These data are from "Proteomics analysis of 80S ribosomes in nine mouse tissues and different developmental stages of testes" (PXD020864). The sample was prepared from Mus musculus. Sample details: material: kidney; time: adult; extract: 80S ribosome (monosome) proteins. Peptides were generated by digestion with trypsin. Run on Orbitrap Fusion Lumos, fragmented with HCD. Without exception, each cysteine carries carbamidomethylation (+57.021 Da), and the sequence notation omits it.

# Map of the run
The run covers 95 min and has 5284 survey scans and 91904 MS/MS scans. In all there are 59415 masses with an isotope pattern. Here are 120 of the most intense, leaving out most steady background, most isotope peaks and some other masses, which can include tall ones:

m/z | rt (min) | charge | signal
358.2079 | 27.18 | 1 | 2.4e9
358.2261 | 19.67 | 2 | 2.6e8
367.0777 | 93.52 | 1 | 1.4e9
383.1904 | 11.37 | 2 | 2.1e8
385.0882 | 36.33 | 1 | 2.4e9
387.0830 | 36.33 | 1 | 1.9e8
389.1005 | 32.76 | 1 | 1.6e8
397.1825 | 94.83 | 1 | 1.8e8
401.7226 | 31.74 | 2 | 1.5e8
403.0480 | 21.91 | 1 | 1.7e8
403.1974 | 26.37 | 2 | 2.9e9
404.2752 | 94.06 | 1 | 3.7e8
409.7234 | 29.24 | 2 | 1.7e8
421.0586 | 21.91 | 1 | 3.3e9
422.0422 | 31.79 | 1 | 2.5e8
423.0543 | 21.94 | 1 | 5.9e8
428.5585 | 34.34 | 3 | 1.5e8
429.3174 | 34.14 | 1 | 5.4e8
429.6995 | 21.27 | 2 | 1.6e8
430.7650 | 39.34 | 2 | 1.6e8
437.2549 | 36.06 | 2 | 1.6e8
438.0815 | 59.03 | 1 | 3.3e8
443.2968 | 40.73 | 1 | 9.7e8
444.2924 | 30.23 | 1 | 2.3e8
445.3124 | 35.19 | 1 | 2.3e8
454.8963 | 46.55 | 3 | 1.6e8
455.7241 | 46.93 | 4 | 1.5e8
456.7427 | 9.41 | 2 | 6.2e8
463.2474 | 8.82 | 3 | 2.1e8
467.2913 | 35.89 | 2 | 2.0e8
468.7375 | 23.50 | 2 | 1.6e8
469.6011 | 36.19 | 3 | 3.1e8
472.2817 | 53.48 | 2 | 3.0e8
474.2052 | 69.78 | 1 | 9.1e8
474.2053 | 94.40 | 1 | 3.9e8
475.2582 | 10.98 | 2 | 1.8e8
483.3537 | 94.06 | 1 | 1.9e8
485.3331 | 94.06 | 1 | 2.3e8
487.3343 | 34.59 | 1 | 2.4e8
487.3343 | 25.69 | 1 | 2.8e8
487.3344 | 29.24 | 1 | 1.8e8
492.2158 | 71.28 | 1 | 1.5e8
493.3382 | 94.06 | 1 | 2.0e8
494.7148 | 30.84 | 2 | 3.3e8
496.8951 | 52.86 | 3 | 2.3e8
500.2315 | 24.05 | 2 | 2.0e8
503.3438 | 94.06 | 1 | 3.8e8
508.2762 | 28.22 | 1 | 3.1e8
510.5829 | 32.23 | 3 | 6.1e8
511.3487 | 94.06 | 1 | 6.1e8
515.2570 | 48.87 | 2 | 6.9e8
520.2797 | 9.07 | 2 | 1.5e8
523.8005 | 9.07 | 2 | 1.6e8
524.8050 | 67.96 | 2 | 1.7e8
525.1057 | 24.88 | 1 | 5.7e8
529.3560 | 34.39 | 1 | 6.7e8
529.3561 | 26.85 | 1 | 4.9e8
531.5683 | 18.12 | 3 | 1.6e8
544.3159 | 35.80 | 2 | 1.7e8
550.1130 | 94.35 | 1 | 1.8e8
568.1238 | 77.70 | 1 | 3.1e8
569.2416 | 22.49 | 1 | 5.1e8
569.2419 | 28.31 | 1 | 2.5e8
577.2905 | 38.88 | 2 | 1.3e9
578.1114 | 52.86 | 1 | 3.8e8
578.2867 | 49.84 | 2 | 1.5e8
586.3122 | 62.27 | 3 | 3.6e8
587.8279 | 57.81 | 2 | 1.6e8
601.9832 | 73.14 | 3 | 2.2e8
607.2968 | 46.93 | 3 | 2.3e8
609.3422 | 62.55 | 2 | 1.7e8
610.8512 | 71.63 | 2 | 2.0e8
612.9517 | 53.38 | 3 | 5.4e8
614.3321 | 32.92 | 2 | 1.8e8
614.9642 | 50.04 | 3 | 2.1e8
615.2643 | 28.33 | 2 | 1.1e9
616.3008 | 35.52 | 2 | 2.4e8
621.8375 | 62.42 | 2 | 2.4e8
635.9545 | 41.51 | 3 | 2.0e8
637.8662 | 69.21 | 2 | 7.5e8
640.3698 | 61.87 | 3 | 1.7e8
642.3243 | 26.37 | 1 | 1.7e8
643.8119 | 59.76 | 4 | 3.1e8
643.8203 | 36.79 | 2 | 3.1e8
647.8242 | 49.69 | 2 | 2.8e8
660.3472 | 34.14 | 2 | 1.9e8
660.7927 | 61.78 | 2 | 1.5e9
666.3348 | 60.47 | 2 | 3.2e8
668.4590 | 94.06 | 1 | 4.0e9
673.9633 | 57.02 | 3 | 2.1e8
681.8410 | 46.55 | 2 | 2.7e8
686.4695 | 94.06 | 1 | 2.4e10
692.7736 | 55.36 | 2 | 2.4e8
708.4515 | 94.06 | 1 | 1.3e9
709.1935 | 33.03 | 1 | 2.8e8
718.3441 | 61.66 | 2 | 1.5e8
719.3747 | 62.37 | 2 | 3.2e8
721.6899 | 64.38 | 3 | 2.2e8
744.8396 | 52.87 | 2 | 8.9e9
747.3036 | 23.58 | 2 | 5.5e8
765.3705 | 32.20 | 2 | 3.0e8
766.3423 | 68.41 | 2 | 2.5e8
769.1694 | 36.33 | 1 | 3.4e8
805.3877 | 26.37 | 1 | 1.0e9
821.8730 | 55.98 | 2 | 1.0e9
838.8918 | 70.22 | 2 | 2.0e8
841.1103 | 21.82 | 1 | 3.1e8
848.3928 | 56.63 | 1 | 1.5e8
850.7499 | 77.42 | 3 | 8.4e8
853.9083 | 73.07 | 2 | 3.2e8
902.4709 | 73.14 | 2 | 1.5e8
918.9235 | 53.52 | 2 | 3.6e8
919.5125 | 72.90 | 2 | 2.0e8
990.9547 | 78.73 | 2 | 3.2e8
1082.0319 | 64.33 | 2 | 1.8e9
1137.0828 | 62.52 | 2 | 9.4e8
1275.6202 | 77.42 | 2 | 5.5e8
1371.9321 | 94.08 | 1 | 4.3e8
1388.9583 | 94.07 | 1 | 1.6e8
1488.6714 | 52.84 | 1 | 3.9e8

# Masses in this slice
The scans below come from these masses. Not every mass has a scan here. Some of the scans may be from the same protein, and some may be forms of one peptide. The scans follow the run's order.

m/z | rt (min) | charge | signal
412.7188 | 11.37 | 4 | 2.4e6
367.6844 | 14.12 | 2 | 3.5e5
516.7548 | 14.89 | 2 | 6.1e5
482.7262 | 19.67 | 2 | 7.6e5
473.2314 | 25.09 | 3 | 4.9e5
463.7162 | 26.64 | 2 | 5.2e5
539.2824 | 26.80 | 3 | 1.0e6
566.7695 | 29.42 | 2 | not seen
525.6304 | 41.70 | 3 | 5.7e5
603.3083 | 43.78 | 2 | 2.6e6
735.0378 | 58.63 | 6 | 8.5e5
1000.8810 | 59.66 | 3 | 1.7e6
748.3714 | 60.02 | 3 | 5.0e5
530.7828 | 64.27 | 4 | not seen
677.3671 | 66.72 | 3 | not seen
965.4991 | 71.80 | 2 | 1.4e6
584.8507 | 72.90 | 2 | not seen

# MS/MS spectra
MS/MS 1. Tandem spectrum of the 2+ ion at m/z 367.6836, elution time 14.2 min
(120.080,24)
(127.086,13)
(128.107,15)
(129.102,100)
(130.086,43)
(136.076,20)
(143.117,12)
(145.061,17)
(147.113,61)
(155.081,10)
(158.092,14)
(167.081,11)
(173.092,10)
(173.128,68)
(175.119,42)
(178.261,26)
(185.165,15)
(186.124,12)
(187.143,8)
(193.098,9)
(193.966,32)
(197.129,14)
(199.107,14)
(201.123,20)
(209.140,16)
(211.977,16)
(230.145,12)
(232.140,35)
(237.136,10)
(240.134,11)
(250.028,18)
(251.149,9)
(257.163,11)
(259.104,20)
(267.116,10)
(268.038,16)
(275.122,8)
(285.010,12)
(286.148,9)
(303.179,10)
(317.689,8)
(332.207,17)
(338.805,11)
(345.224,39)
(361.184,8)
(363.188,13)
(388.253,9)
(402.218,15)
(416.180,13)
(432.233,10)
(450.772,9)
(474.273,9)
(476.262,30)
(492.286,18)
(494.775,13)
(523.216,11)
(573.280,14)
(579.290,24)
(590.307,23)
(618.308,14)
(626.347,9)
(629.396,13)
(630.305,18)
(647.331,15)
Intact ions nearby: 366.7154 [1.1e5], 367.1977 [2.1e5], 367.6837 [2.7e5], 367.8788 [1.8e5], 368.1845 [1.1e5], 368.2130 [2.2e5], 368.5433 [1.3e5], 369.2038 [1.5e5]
Matched peaks:
145.061,b2
158.092,y1-NH3
175.119,y1
232.140,y2
259.104,b3
345.224,y3
476.262,y4
573.280,y5-NH3
590.307,y5
630.305,y6-NH3
647.331,y6
Best hit: SGNMLGR, 99%
Protein: WD repeat and FYVE domain-containing protein 1 (Wdfy1, E9Q4P1)

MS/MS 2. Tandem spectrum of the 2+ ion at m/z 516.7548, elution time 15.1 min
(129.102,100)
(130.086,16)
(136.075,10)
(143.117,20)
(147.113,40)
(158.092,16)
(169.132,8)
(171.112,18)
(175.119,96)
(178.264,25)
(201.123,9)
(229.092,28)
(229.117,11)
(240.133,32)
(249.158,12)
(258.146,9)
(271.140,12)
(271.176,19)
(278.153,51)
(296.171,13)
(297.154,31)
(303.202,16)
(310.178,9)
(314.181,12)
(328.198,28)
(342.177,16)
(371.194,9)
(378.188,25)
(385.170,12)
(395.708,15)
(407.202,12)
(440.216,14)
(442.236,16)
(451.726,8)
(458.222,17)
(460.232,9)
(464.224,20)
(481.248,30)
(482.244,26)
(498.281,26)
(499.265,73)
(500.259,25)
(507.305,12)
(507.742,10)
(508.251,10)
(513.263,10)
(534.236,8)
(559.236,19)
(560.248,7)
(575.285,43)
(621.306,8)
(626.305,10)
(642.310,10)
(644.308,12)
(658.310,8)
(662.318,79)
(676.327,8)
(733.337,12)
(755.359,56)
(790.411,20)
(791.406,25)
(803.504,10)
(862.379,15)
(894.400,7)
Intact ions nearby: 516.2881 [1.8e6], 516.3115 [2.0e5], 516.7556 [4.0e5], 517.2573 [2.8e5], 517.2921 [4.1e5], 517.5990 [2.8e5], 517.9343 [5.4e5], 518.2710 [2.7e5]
Matched peaks:
129.102,y1-H2O
130.086,y1-NH3
147.113,y1
278.153,y2
371.194,b3
378.188,b7^2+
385.170,SPAE internal
395.708,y7^2+
407.202,y3
440.216,b4-H2O
458.222,b4
460.232,y8^2+
507.742,p-H2O^2+
508.251,p-NH3^2+
575.285,y5
626.305,b6
644.308,y6-H2O
662.318,y6
755.359,b7
790.411,y7
Best hit: [Acetyl]-AEKSPAEMK, 99%
Protein: Protein S100-G (S100g, P97816)

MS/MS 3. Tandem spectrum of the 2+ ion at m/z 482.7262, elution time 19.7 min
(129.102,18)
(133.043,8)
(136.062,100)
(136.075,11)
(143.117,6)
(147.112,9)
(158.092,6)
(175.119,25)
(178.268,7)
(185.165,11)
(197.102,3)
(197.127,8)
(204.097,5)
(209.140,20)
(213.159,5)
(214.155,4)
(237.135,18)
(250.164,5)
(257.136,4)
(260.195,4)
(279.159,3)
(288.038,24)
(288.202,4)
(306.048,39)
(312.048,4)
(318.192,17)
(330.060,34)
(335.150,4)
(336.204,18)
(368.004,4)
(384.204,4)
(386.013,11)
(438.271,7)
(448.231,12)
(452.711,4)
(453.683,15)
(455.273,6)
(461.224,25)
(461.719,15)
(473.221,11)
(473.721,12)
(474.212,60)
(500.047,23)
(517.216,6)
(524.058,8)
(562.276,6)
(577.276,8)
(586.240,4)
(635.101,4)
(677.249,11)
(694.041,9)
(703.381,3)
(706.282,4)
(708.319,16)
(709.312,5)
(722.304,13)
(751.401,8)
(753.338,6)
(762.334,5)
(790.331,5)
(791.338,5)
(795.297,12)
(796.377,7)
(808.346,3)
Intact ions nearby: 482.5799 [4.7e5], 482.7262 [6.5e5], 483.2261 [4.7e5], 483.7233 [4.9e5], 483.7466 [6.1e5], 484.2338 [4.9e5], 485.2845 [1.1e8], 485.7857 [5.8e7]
Matched peaks:
133.043,immonium C(cam)
158.092,y1-NH3
175.119,y1
257.136,b2
288.202,y2
448.231,y3
473.721,p-H2O^2+
474.212,p-NH3^2+
517.216,b4
577.276,y4
677.249,b5
708.319,y5
762.334,a6
790.331,b6
Best hit: [Carbamyl]-GRMECIR, 55% / something else, 45%
Protein: Glutathione S-transferase A1 (Gsta1, P13745) (or a close relative), if the peptide is right

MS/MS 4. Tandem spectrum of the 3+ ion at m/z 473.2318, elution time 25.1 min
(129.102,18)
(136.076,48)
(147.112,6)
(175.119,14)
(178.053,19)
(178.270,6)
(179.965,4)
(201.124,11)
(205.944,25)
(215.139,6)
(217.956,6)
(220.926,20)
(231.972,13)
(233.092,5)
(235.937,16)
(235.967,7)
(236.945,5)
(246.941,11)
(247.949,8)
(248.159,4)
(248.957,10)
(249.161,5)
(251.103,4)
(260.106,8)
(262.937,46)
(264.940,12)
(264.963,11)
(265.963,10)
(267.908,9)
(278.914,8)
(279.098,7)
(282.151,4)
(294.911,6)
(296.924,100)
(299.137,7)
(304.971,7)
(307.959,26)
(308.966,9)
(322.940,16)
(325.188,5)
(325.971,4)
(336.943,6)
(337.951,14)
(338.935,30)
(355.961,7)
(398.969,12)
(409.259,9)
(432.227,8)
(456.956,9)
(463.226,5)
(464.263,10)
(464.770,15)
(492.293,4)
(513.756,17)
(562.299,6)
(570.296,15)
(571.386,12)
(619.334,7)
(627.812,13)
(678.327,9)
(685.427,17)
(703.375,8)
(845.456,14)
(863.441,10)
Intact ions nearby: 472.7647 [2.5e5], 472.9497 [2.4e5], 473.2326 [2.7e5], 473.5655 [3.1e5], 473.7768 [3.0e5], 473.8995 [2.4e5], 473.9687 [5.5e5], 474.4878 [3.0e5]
Matched peaks:
136.076,immonium Y
175.119,y1
251.103,a2
279.098,b2
282.151,y4^2+
432.227,y7^2+
513.756,y8^2+
570.296,y9^2+
627.812,y10^2+
678.327,y5
863.441,y7
Best hit: YDLYGKDMKER, 99%
Protein: Glutathione S-transferase A1 (Gsta1, P13745) (or a close relative)

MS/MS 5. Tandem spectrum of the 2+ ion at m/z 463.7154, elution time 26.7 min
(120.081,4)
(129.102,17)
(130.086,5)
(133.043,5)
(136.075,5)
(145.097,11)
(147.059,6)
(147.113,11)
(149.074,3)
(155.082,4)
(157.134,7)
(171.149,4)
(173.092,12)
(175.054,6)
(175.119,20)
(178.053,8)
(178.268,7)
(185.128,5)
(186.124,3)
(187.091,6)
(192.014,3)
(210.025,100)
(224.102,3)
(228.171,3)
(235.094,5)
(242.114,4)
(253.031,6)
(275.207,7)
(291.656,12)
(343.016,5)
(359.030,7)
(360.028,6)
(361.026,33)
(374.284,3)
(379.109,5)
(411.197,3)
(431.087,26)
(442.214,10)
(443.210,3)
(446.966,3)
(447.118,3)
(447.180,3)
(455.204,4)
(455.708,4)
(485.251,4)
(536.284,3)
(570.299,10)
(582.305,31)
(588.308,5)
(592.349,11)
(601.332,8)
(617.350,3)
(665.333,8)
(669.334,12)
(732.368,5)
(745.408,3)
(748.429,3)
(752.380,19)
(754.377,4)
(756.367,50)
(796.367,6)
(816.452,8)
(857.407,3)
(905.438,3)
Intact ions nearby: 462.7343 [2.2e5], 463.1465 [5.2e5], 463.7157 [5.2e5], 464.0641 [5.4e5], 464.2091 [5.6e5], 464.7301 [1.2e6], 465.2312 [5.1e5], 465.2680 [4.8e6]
Matched peaks: no ion series assigned
Best hit: no reliable match

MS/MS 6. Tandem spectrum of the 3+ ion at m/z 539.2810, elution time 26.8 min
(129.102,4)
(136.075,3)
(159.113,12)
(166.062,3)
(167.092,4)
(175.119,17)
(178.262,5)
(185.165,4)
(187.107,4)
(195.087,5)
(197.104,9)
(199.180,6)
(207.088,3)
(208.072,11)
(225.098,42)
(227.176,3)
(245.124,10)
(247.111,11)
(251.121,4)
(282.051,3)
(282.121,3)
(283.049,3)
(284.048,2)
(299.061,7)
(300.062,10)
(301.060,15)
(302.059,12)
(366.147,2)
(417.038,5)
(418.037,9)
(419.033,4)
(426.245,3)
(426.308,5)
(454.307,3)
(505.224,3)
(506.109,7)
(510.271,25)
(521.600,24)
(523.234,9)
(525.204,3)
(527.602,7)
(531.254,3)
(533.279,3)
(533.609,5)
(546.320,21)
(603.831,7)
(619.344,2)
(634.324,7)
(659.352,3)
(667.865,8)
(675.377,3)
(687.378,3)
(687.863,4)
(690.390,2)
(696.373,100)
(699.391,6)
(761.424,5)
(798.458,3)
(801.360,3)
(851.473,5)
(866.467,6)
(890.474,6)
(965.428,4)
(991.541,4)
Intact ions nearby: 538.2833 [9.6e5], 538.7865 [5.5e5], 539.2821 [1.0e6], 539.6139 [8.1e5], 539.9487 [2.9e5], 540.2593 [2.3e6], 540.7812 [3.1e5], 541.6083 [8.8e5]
Matched peaks:
136.075,immonium Y
167.092,HG-CO internal
175.119,y1
195.087,HG internal
197.104,a2
207.088,b2-H2O
225.098,b2
282.121,b3
510.271,y13^3+
525.204,b5
533.279,p-H2O^3+
533.609,p-NH3^3+
546.320,y9^2+
603.831,y10^2+
659.352,y11-NH3^2+
667.865,y11^2+
687.378,y12-H2O^2+
687.863,y12-NH3^2+
696.373,y12^2+
699.391,y6-NH3
798.458,y7-NH3
801.360,b7
Best hit: SHGQDYLVGNRLTR, 90%
Protein: Glutathione S-transferase A1 (Gsta1, P13745) (or a close relative)

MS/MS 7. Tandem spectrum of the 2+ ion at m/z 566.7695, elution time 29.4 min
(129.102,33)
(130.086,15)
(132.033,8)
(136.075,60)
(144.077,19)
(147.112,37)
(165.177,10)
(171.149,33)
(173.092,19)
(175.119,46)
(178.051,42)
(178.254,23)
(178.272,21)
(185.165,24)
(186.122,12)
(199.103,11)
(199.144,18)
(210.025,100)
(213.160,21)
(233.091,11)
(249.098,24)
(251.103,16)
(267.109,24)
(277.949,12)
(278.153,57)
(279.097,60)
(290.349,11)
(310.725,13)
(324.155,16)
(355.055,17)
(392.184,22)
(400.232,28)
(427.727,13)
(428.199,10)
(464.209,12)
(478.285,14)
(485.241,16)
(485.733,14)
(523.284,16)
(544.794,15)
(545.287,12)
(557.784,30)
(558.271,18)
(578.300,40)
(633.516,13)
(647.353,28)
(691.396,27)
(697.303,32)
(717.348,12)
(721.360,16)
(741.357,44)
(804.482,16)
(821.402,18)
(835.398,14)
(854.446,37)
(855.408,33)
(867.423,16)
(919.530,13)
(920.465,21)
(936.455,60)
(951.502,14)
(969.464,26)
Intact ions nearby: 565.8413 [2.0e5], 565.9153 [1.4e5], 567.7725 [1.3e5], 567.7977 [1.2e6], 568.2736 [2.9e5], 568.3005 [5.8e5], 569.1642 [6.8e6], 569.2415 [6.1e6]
Compared with scan 4, the neutral mass is about 285.15 Da lighter. Recurring here: scan 4's b2. Shifted by that mass, divided by the ion's charge: scan 4's y7 to 578.300 (y5 here), y9^2+ to 427.727 (y7^2+ here), y10^2+ to 485.241 (y8^2+ here).
Matched peaks:
129.102,y1-H2O
130.086,y1-NH3
136.075,immonium Y
147.112,y1
251.103,a2
278.153,y2
279.097,b2
392.184,b3
427.727,y7^2+
428.199,b7^2+
485.241,y8^2+
578.300,y5
741.357,y6
854.446,y7
969.464,y8
Best hit: YDLYGKDMK, 99%
Protein: Glutathione S-transferase A1 (Gsta1, P13745) (or a close relative)

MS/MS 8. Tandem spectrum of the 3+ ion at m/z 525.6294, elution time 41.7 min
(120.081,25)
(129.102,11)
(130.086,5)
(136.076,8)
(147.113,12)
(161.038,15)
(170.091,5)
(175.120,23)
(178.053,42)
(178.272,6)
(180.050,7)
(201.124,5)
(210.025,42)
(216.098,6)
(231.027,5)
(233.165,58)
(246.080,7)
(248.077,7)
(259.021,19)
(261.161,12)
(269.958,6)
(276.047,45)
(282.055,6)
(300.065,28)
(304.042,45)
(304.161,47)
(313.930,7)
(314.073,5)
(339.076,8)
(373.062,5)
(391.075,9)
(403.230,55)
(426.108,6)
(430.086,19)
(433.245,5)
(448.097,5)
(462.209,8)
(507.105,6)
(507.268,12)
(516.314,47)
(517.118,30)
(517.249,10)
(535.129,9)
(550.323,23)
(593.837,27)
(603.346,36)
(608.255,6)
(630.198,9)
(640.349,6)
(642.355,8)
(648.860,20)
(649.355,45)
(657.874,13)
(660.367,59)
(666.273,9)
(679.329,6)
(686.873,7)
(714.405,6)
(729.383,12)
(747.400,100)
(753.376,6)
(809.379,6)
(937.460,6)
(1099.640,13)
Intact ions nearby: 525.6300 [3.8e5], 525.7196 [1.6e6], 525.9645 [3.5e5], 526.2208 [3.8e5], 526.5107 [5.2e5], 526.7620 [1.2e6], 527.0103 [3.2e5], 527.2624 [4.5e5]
Matched peaks:
120.081,immonium F
129.102,y1-H2O
130.086,y1-NH3
147.113,y1
233.165,a2
261.161,b2
550.323,y9^2+
593.837,y10^2+
648.860,y11-H2O^2+
649.355,y11-NH3^2+
657.874,y11^2+
714.405,y12^2+
1099.640,y9
Best hit: FIQSPEDLEKLKK, 90%
Protein: Glutathione S-transferase A1 (Gsta1, P13745) (or a close relative)

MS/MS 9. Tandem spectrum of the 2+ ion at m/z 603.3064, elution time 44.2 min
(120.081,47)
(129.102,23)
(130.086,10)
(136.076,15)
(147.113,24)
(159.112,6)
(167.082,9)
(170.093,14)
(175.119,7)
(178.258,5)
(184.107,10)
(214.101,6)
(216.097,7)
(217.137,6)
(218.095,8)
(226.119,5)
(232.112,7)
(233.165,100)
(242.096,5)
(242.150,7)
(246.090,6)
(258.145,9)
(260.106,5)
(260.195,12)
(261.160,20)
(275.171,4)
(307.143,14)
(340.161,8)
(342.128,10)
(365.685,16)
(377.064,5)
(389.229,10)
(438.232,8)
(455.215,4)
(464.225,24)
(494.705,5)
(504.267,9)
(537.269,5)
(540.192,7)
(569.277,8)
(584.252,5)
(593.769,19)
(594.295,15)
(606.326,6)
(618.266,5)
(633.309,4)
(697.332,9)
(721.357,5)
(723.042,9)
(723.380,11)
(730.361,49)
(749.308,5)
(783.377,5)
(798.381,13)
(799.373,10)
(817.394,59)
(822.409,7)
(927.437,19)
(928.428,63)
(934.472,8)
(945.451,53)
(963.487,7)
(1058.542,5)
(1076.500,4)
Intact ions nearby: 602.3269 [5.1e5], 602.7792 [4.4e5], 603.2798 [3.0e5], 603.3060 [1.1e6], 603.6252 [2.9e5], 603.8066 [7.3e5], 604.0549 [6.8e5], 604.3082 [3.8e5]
Against scan 8, this peptide measures about 369.27 Da lighter. Shared peaks include scan 8's b2 and y1. Moved by the same mass, divided by the ion's charge: that scan's y9 to 730.361 (y6 here), y9^2+ to 365.685 (y6^2+ here).
Matched peaks:
120.081,immonium F
129.102,y1-H2O
130.086,y1-NH3
147.113,y1
216.097,QS internal
233.165,a2
242.150,IQ internal
258.145,y2-H2O
261.160,b2
342.128,PED internal
365.685,y6^2+
455.215,PEDL internal
464.225,y8-H2O^2+
504.267,y4
594.295,p-H2O^2+
633.309,y5
730.361,y6
817.394,y7
927.437,y8-H2O
928.428,y8-NH3
945.451,y8
1058.542,y9
Best hit: FIQSPEDLEK, 99%
Protein: Glutathione S-transferase A1 (Gsta1, P13745) (or a close relative)
Probable co-eluting peptide: QMFTQMYQK [z=2] - b2 260.106, y2 275.171, y3 438.232, y4 569.277, y5 697.332, y6 798.381

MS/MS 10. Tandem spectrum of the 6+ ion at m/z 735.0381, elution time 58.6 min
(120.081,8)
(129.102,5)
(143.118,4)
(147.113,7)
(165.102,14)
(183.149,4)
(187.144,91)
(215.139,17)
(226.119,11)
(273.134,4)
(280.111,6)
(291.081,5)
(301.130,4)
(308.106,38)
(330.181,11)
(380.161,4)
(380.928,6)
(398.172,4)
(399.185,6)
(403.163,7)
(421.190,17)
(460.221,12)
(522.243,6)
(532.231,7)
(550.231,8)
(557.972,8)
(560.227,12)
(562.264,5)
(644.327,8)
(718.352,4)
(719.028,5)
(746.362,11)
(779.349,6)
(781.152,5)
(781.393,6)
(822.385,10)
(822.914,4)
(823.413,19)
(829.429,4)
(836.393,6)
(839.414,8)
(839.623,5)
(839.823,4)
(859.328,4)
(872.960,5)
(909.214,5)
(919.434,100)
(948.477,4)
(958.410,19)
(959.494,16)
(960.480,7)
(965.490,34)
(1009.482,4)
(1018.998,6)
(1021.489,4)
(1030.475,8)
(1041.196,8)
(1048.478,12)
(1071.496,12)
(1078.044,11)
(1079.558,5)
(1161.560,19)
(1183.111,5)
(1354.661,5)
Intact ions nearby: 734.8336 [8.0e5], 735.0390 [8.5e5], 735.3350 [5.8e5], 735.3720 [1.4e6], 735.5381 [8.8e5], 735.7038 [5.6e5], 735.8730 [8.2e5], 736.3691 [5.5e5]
Matched peaks:
129.102,y1-H2O
147.113,y1
187.144,y3^2+
215.139,b2
399.185,PSVD internal
560.227,VCYH internal
719.028,y18^3+
746.362,y12^2+
965.490,y16^2+
1078.044,y18^2+
1183.111,y20^2+
1354.661,y11
Best hit: TIVCYHPSVDIPYEHTKPIPQPDLLHNNEETHEQILK, 60% / something else, 40%
Protein: Large ribosomal subunit protein mL42 (Mrpl42, Q9CPV3), if the peptide is right

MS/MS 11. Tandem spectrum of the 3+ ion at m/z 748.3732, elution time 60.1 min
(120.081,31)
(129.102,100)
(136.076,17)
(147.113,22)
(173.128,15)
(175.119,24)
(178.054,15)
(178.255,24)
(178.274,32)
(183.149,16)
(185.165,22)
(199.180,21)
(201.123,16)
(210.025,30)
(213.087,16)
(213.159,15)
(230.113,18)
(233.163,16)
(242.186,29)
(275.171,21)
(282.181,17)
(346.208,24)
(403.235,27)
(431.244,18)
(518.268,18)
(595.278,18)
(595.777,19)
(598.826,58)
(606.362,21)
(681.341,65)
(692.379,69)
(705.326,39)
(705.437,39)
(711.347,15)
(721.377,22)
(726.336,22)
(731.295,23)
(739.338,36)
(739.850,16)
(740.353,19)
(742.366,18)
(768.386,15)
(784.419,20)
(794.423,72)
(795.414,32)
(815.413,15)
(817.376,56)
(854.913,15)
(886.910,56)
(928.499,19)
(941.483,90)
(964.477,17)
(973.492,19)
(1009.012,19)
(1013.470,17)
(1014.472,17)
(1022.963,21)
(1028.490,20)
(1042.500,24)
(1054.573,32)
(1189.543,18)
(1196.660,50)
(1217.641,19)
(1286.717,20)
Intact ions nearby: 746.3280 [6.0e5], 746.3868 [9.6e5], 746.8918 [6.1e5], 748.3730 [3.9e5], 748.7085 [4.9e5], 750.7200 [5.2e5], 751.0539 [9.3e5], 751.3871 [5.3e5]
Matched peaks:
120.081,immonium F
129.102,y1-H2O
136.076,immonium Y
147.113,y1
242.186,b2
431.244,y3
518.268,y4
595.278,b10^2+
595.777,b10^2+ isotope
681.341,y5
742.366,p-H2O^3+
784.419,b7
794.423,y6
854.913,b14-NH3^2+
886.910,y14^2+
941.483,y7
1042.500,b9
1054.573,y8
1189.543,b10
Best hit: LKTQPTDEEM[Oxidation]LFIYSHFK, 99%
Protein: Acyl-CoA-binding protein (Dbi, P31786)

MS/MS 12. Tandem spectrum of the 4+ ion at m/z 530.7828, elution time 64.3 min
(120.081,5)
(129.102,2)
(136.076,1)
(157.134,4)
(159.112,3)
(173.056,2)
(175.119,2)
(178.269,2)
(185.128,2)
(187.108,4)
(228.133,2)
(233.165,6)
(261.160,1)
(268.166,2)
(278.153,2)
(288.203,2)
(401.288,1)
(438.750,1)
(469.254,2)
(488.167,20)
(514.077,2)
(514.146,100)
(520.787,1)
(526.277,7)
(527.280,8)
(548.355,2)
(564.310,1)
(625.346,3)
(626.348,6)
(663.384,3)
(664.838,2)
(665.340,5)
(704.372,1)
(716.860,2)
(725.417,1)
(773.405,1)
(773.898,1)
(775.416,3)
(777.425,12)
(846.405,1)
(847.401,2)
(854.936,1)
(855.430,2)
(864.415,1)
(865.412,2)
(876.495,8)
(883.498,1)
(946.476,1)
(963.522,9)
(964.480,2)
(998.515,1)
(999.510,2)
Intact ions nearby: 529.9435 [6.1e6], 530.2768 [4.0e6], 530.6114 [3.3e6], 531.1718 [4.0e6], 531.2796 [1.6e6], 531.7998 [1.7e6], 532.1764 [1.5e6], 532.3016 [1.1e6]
Matched peaks:
129.102,y1-H2O
136.076,immonium Y
157.134,a2
185.128,b2
278.153,y2
526.277,p-H2O^4+
716.860,y12^2+
773.405,y13^2+
854.936,y14^2+
855.430,y14^2+ isotope
Best hit: AILNYIATKYDLYGKDMK, 90%
Protein: Glutathione S-transferase A1 (Gsta1, P13745) (or a close relative)

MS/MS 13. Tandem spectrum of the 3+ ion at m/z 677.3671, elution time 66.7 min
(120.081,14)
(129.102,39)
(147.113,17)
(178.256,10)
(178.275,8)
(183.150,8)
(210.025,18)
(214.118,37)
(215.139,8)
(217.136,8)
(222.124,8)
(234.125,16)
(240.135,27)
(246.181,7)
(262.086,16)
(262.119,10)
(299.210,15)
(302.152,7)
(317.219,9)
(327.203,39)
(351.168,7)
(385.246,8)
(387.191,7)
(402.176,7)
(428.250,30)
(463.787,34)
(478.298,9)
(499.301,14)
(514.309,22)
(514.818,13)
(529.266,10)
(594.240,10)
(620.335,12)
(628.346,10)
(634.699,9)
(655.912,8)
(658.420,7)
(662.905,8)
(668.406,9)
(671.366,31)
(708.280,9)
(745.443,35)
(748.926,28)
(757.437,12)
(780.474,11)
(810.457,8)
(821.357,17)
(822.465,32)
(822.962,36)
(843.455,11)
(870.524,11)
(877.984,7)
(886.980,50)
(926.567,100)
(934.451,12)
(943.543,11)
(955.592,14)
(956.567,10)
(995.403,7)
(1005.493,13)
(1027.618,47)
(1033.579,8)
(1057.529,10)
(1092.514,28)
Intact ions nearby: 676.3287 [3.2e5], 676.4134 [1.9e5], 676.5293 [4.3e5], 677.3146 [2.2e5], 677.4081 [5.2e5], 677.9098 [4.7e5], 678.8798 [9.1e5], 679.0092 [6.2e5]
Matched peaks:
120.081,immonium F
129.102,y1-H2O
147.113,y1
240.135,b2-H2O
246.181,y2
299.210,y3-H2O
317.219,y3
387.191,b3
428.250,y4-H2O
478.298,y9^2+
529.266,b9-H2O^2+
658.420,y6
662.905,y12^2+
671.366,p-H2O^3+
745.443,y7
748.926,y14^2+
822.465,y15^2+
822.962,y15^2+ isotope
877.984,y16-H2O^2+
886.980,y16^2+
955.592,y9
Best hit: EKEFGDRVNPLSVLEAVK, 99%
Protein: Peroxiredoxin-like 2A (Prxl2a, Q9CYH2)

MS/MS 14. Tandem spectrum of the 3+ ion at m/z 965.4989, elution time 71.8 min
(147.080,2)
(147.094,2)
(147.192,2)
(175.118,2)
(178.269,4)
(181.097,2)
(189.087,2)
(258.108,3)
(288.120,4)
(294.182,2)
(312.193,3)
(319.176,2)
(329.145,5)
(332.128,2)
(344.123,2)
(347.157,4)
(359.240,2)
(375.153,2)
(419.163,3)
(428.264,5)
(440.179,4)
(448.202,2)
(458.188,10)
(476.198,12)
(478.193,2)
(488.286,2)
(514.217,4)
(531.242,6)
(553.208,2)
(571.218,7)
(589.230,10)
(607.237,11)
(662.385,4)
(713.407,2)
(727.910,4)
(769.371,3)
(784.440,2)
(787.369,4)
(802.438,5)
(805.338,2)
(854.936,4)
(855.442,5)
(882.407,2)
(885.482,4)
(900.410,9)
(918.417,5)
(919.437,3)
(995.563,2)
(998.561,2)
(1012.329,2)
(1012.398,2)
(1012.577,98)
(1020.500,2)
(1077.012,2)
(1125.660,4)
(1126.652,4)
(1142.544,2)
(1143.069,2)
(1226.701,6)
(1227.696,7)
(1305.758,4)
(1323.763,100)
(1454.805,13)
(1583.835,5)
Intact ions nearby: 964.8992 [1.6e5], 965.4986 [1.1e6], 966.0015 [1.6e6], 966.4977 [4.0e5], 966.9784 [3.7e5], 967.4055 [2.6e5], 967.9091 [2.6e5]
Matched peaks: no ion series assigned
Best hit: not identified
Seems to contain ions of: TSSAEMPTIPLGSAVEAIR [z=2] - y1 175.118, b2 189.087, b4 347.157, y3 359.240, b5 476.198, y4 488.286, b6 607.237, y8 802.438, b8 805.338, y10 1012.577, y11 1125.660, y13 1323.763, y14 1454.805

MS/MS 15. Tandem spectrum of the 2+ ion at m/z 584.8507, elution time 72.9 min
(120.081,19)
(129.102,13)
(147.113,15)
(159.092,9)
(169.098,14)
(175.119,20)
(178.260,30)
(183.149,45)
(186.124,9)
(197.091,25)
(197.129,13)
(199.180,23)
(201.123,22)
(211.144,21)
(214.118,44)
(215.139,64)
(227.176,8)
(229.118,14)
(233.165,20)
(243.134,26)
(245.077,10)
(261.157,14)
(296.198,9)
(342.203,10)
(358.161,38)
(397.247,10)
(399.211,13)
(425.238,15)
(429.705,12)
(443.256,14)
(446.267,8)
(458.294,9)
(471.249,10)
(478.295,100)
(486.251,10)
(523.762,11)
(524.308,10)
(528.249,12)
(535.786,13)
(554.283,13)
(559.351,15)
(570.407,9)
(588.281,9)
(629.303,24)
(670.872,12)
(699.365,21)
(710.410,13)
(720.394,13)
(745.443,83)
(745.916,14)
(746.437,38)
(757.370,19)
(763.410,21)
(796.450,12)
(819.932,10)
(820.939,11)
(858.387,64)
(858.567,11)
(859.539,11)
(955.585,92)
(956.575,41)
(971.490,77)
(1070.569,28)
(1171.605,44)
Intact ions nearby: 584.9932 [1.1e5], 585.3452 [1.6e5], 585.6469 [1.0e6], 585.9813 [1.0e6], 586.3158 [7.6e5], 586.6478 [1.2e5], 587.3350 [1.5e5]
Compared with scan 13, the neutral mass is about 861.39 Da lighter. Recurring here: that scan's y1, y7, y9 and y9^2+.
Matched peaks:
129.102,y1-H2O
147.113,y1
186.124,a2
197.091,b2-NH3
214.118,b2
342.203,VLE internal
397.247,PLSV internal
446.267,y4
478.295,y9^2+
559.351,y5
745.443,y7
955.585,y9
Best hit: VNPLSVLEAVK, 98%
Protein: Peroxiredoxin-like 2A (Prxl2a, Q9CYH2)
Probable co-eluting peptide: LEDLITVITQTESHR [z=3] - y1 175.119, b2 243.134, b3 358.161, y3 399.211, y4 528.249, y5 629.303, y8 971.490, y10 1171.605

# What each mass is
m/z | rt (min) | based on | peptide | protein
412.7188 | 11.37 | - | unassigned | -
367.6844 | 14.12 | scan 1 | SGNMLGR | Wdfy1
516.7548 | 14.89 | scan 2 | [Acetyl]-AEKSPAEMK | S100g
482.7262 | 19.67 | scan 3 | [Carbamyl]-GRMECIR (uncertain) | Gsta1 (or a close relative), if the peptide is right
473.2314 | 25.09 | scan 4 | YDLYGKDMKER | Gsta1 (or a close relative)
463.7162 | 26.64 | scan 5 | unassigned | -
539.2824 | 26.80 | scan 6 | SHGQDYLVGNRLTR | Gsta1 (or a close relative)
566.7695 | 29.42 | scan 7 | YDLYGKDMK | Gsta1 (or a close relative)
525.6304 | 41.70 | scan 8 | FIQSPEDLEKLKK | Gsta1 (or a close relative)
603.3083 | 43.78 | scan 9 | FIQSPEDLEK | Gsta1 (or a close relative)
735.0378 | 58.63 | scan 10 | TIVCYHPSVDIPYEHTKPIPQPDLLHNNEETHEQILK (uncertain) | Mrpl42, if the peptide is right
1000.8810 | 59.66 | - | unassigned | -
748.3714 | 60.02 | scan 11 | LKTQPTDEEM[Oxidation]LFIYSHFK | Dbi
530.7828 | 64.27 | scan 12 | AILNYIATKYDLYGKDMK | Gsta1 (or a close relative)
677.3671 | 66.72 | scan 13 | EKEFGDRVNPLSVLEAVK | Prxl2a
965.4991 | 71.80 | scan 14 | unassigned | -
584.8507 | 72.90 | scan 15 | VNPLSVLEAVK | Prxl2a

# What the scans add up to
- Scans 4, 6, 7, 8, 9 and 12: 6 peptides of Glutathione S-transferase A1 (Gsta1, P13745). These scans cover residues 34-46, 70-89 and 142-155 of its 223 residues. Each could also come from a close relative. Scan 3 may belong here too.
- Scans 13 and 15: 2 peptides of Peroxiredoxin-like 2A (Prxl2a, Q9CYH2). These scans cover residues 189-206 of its 218 residues.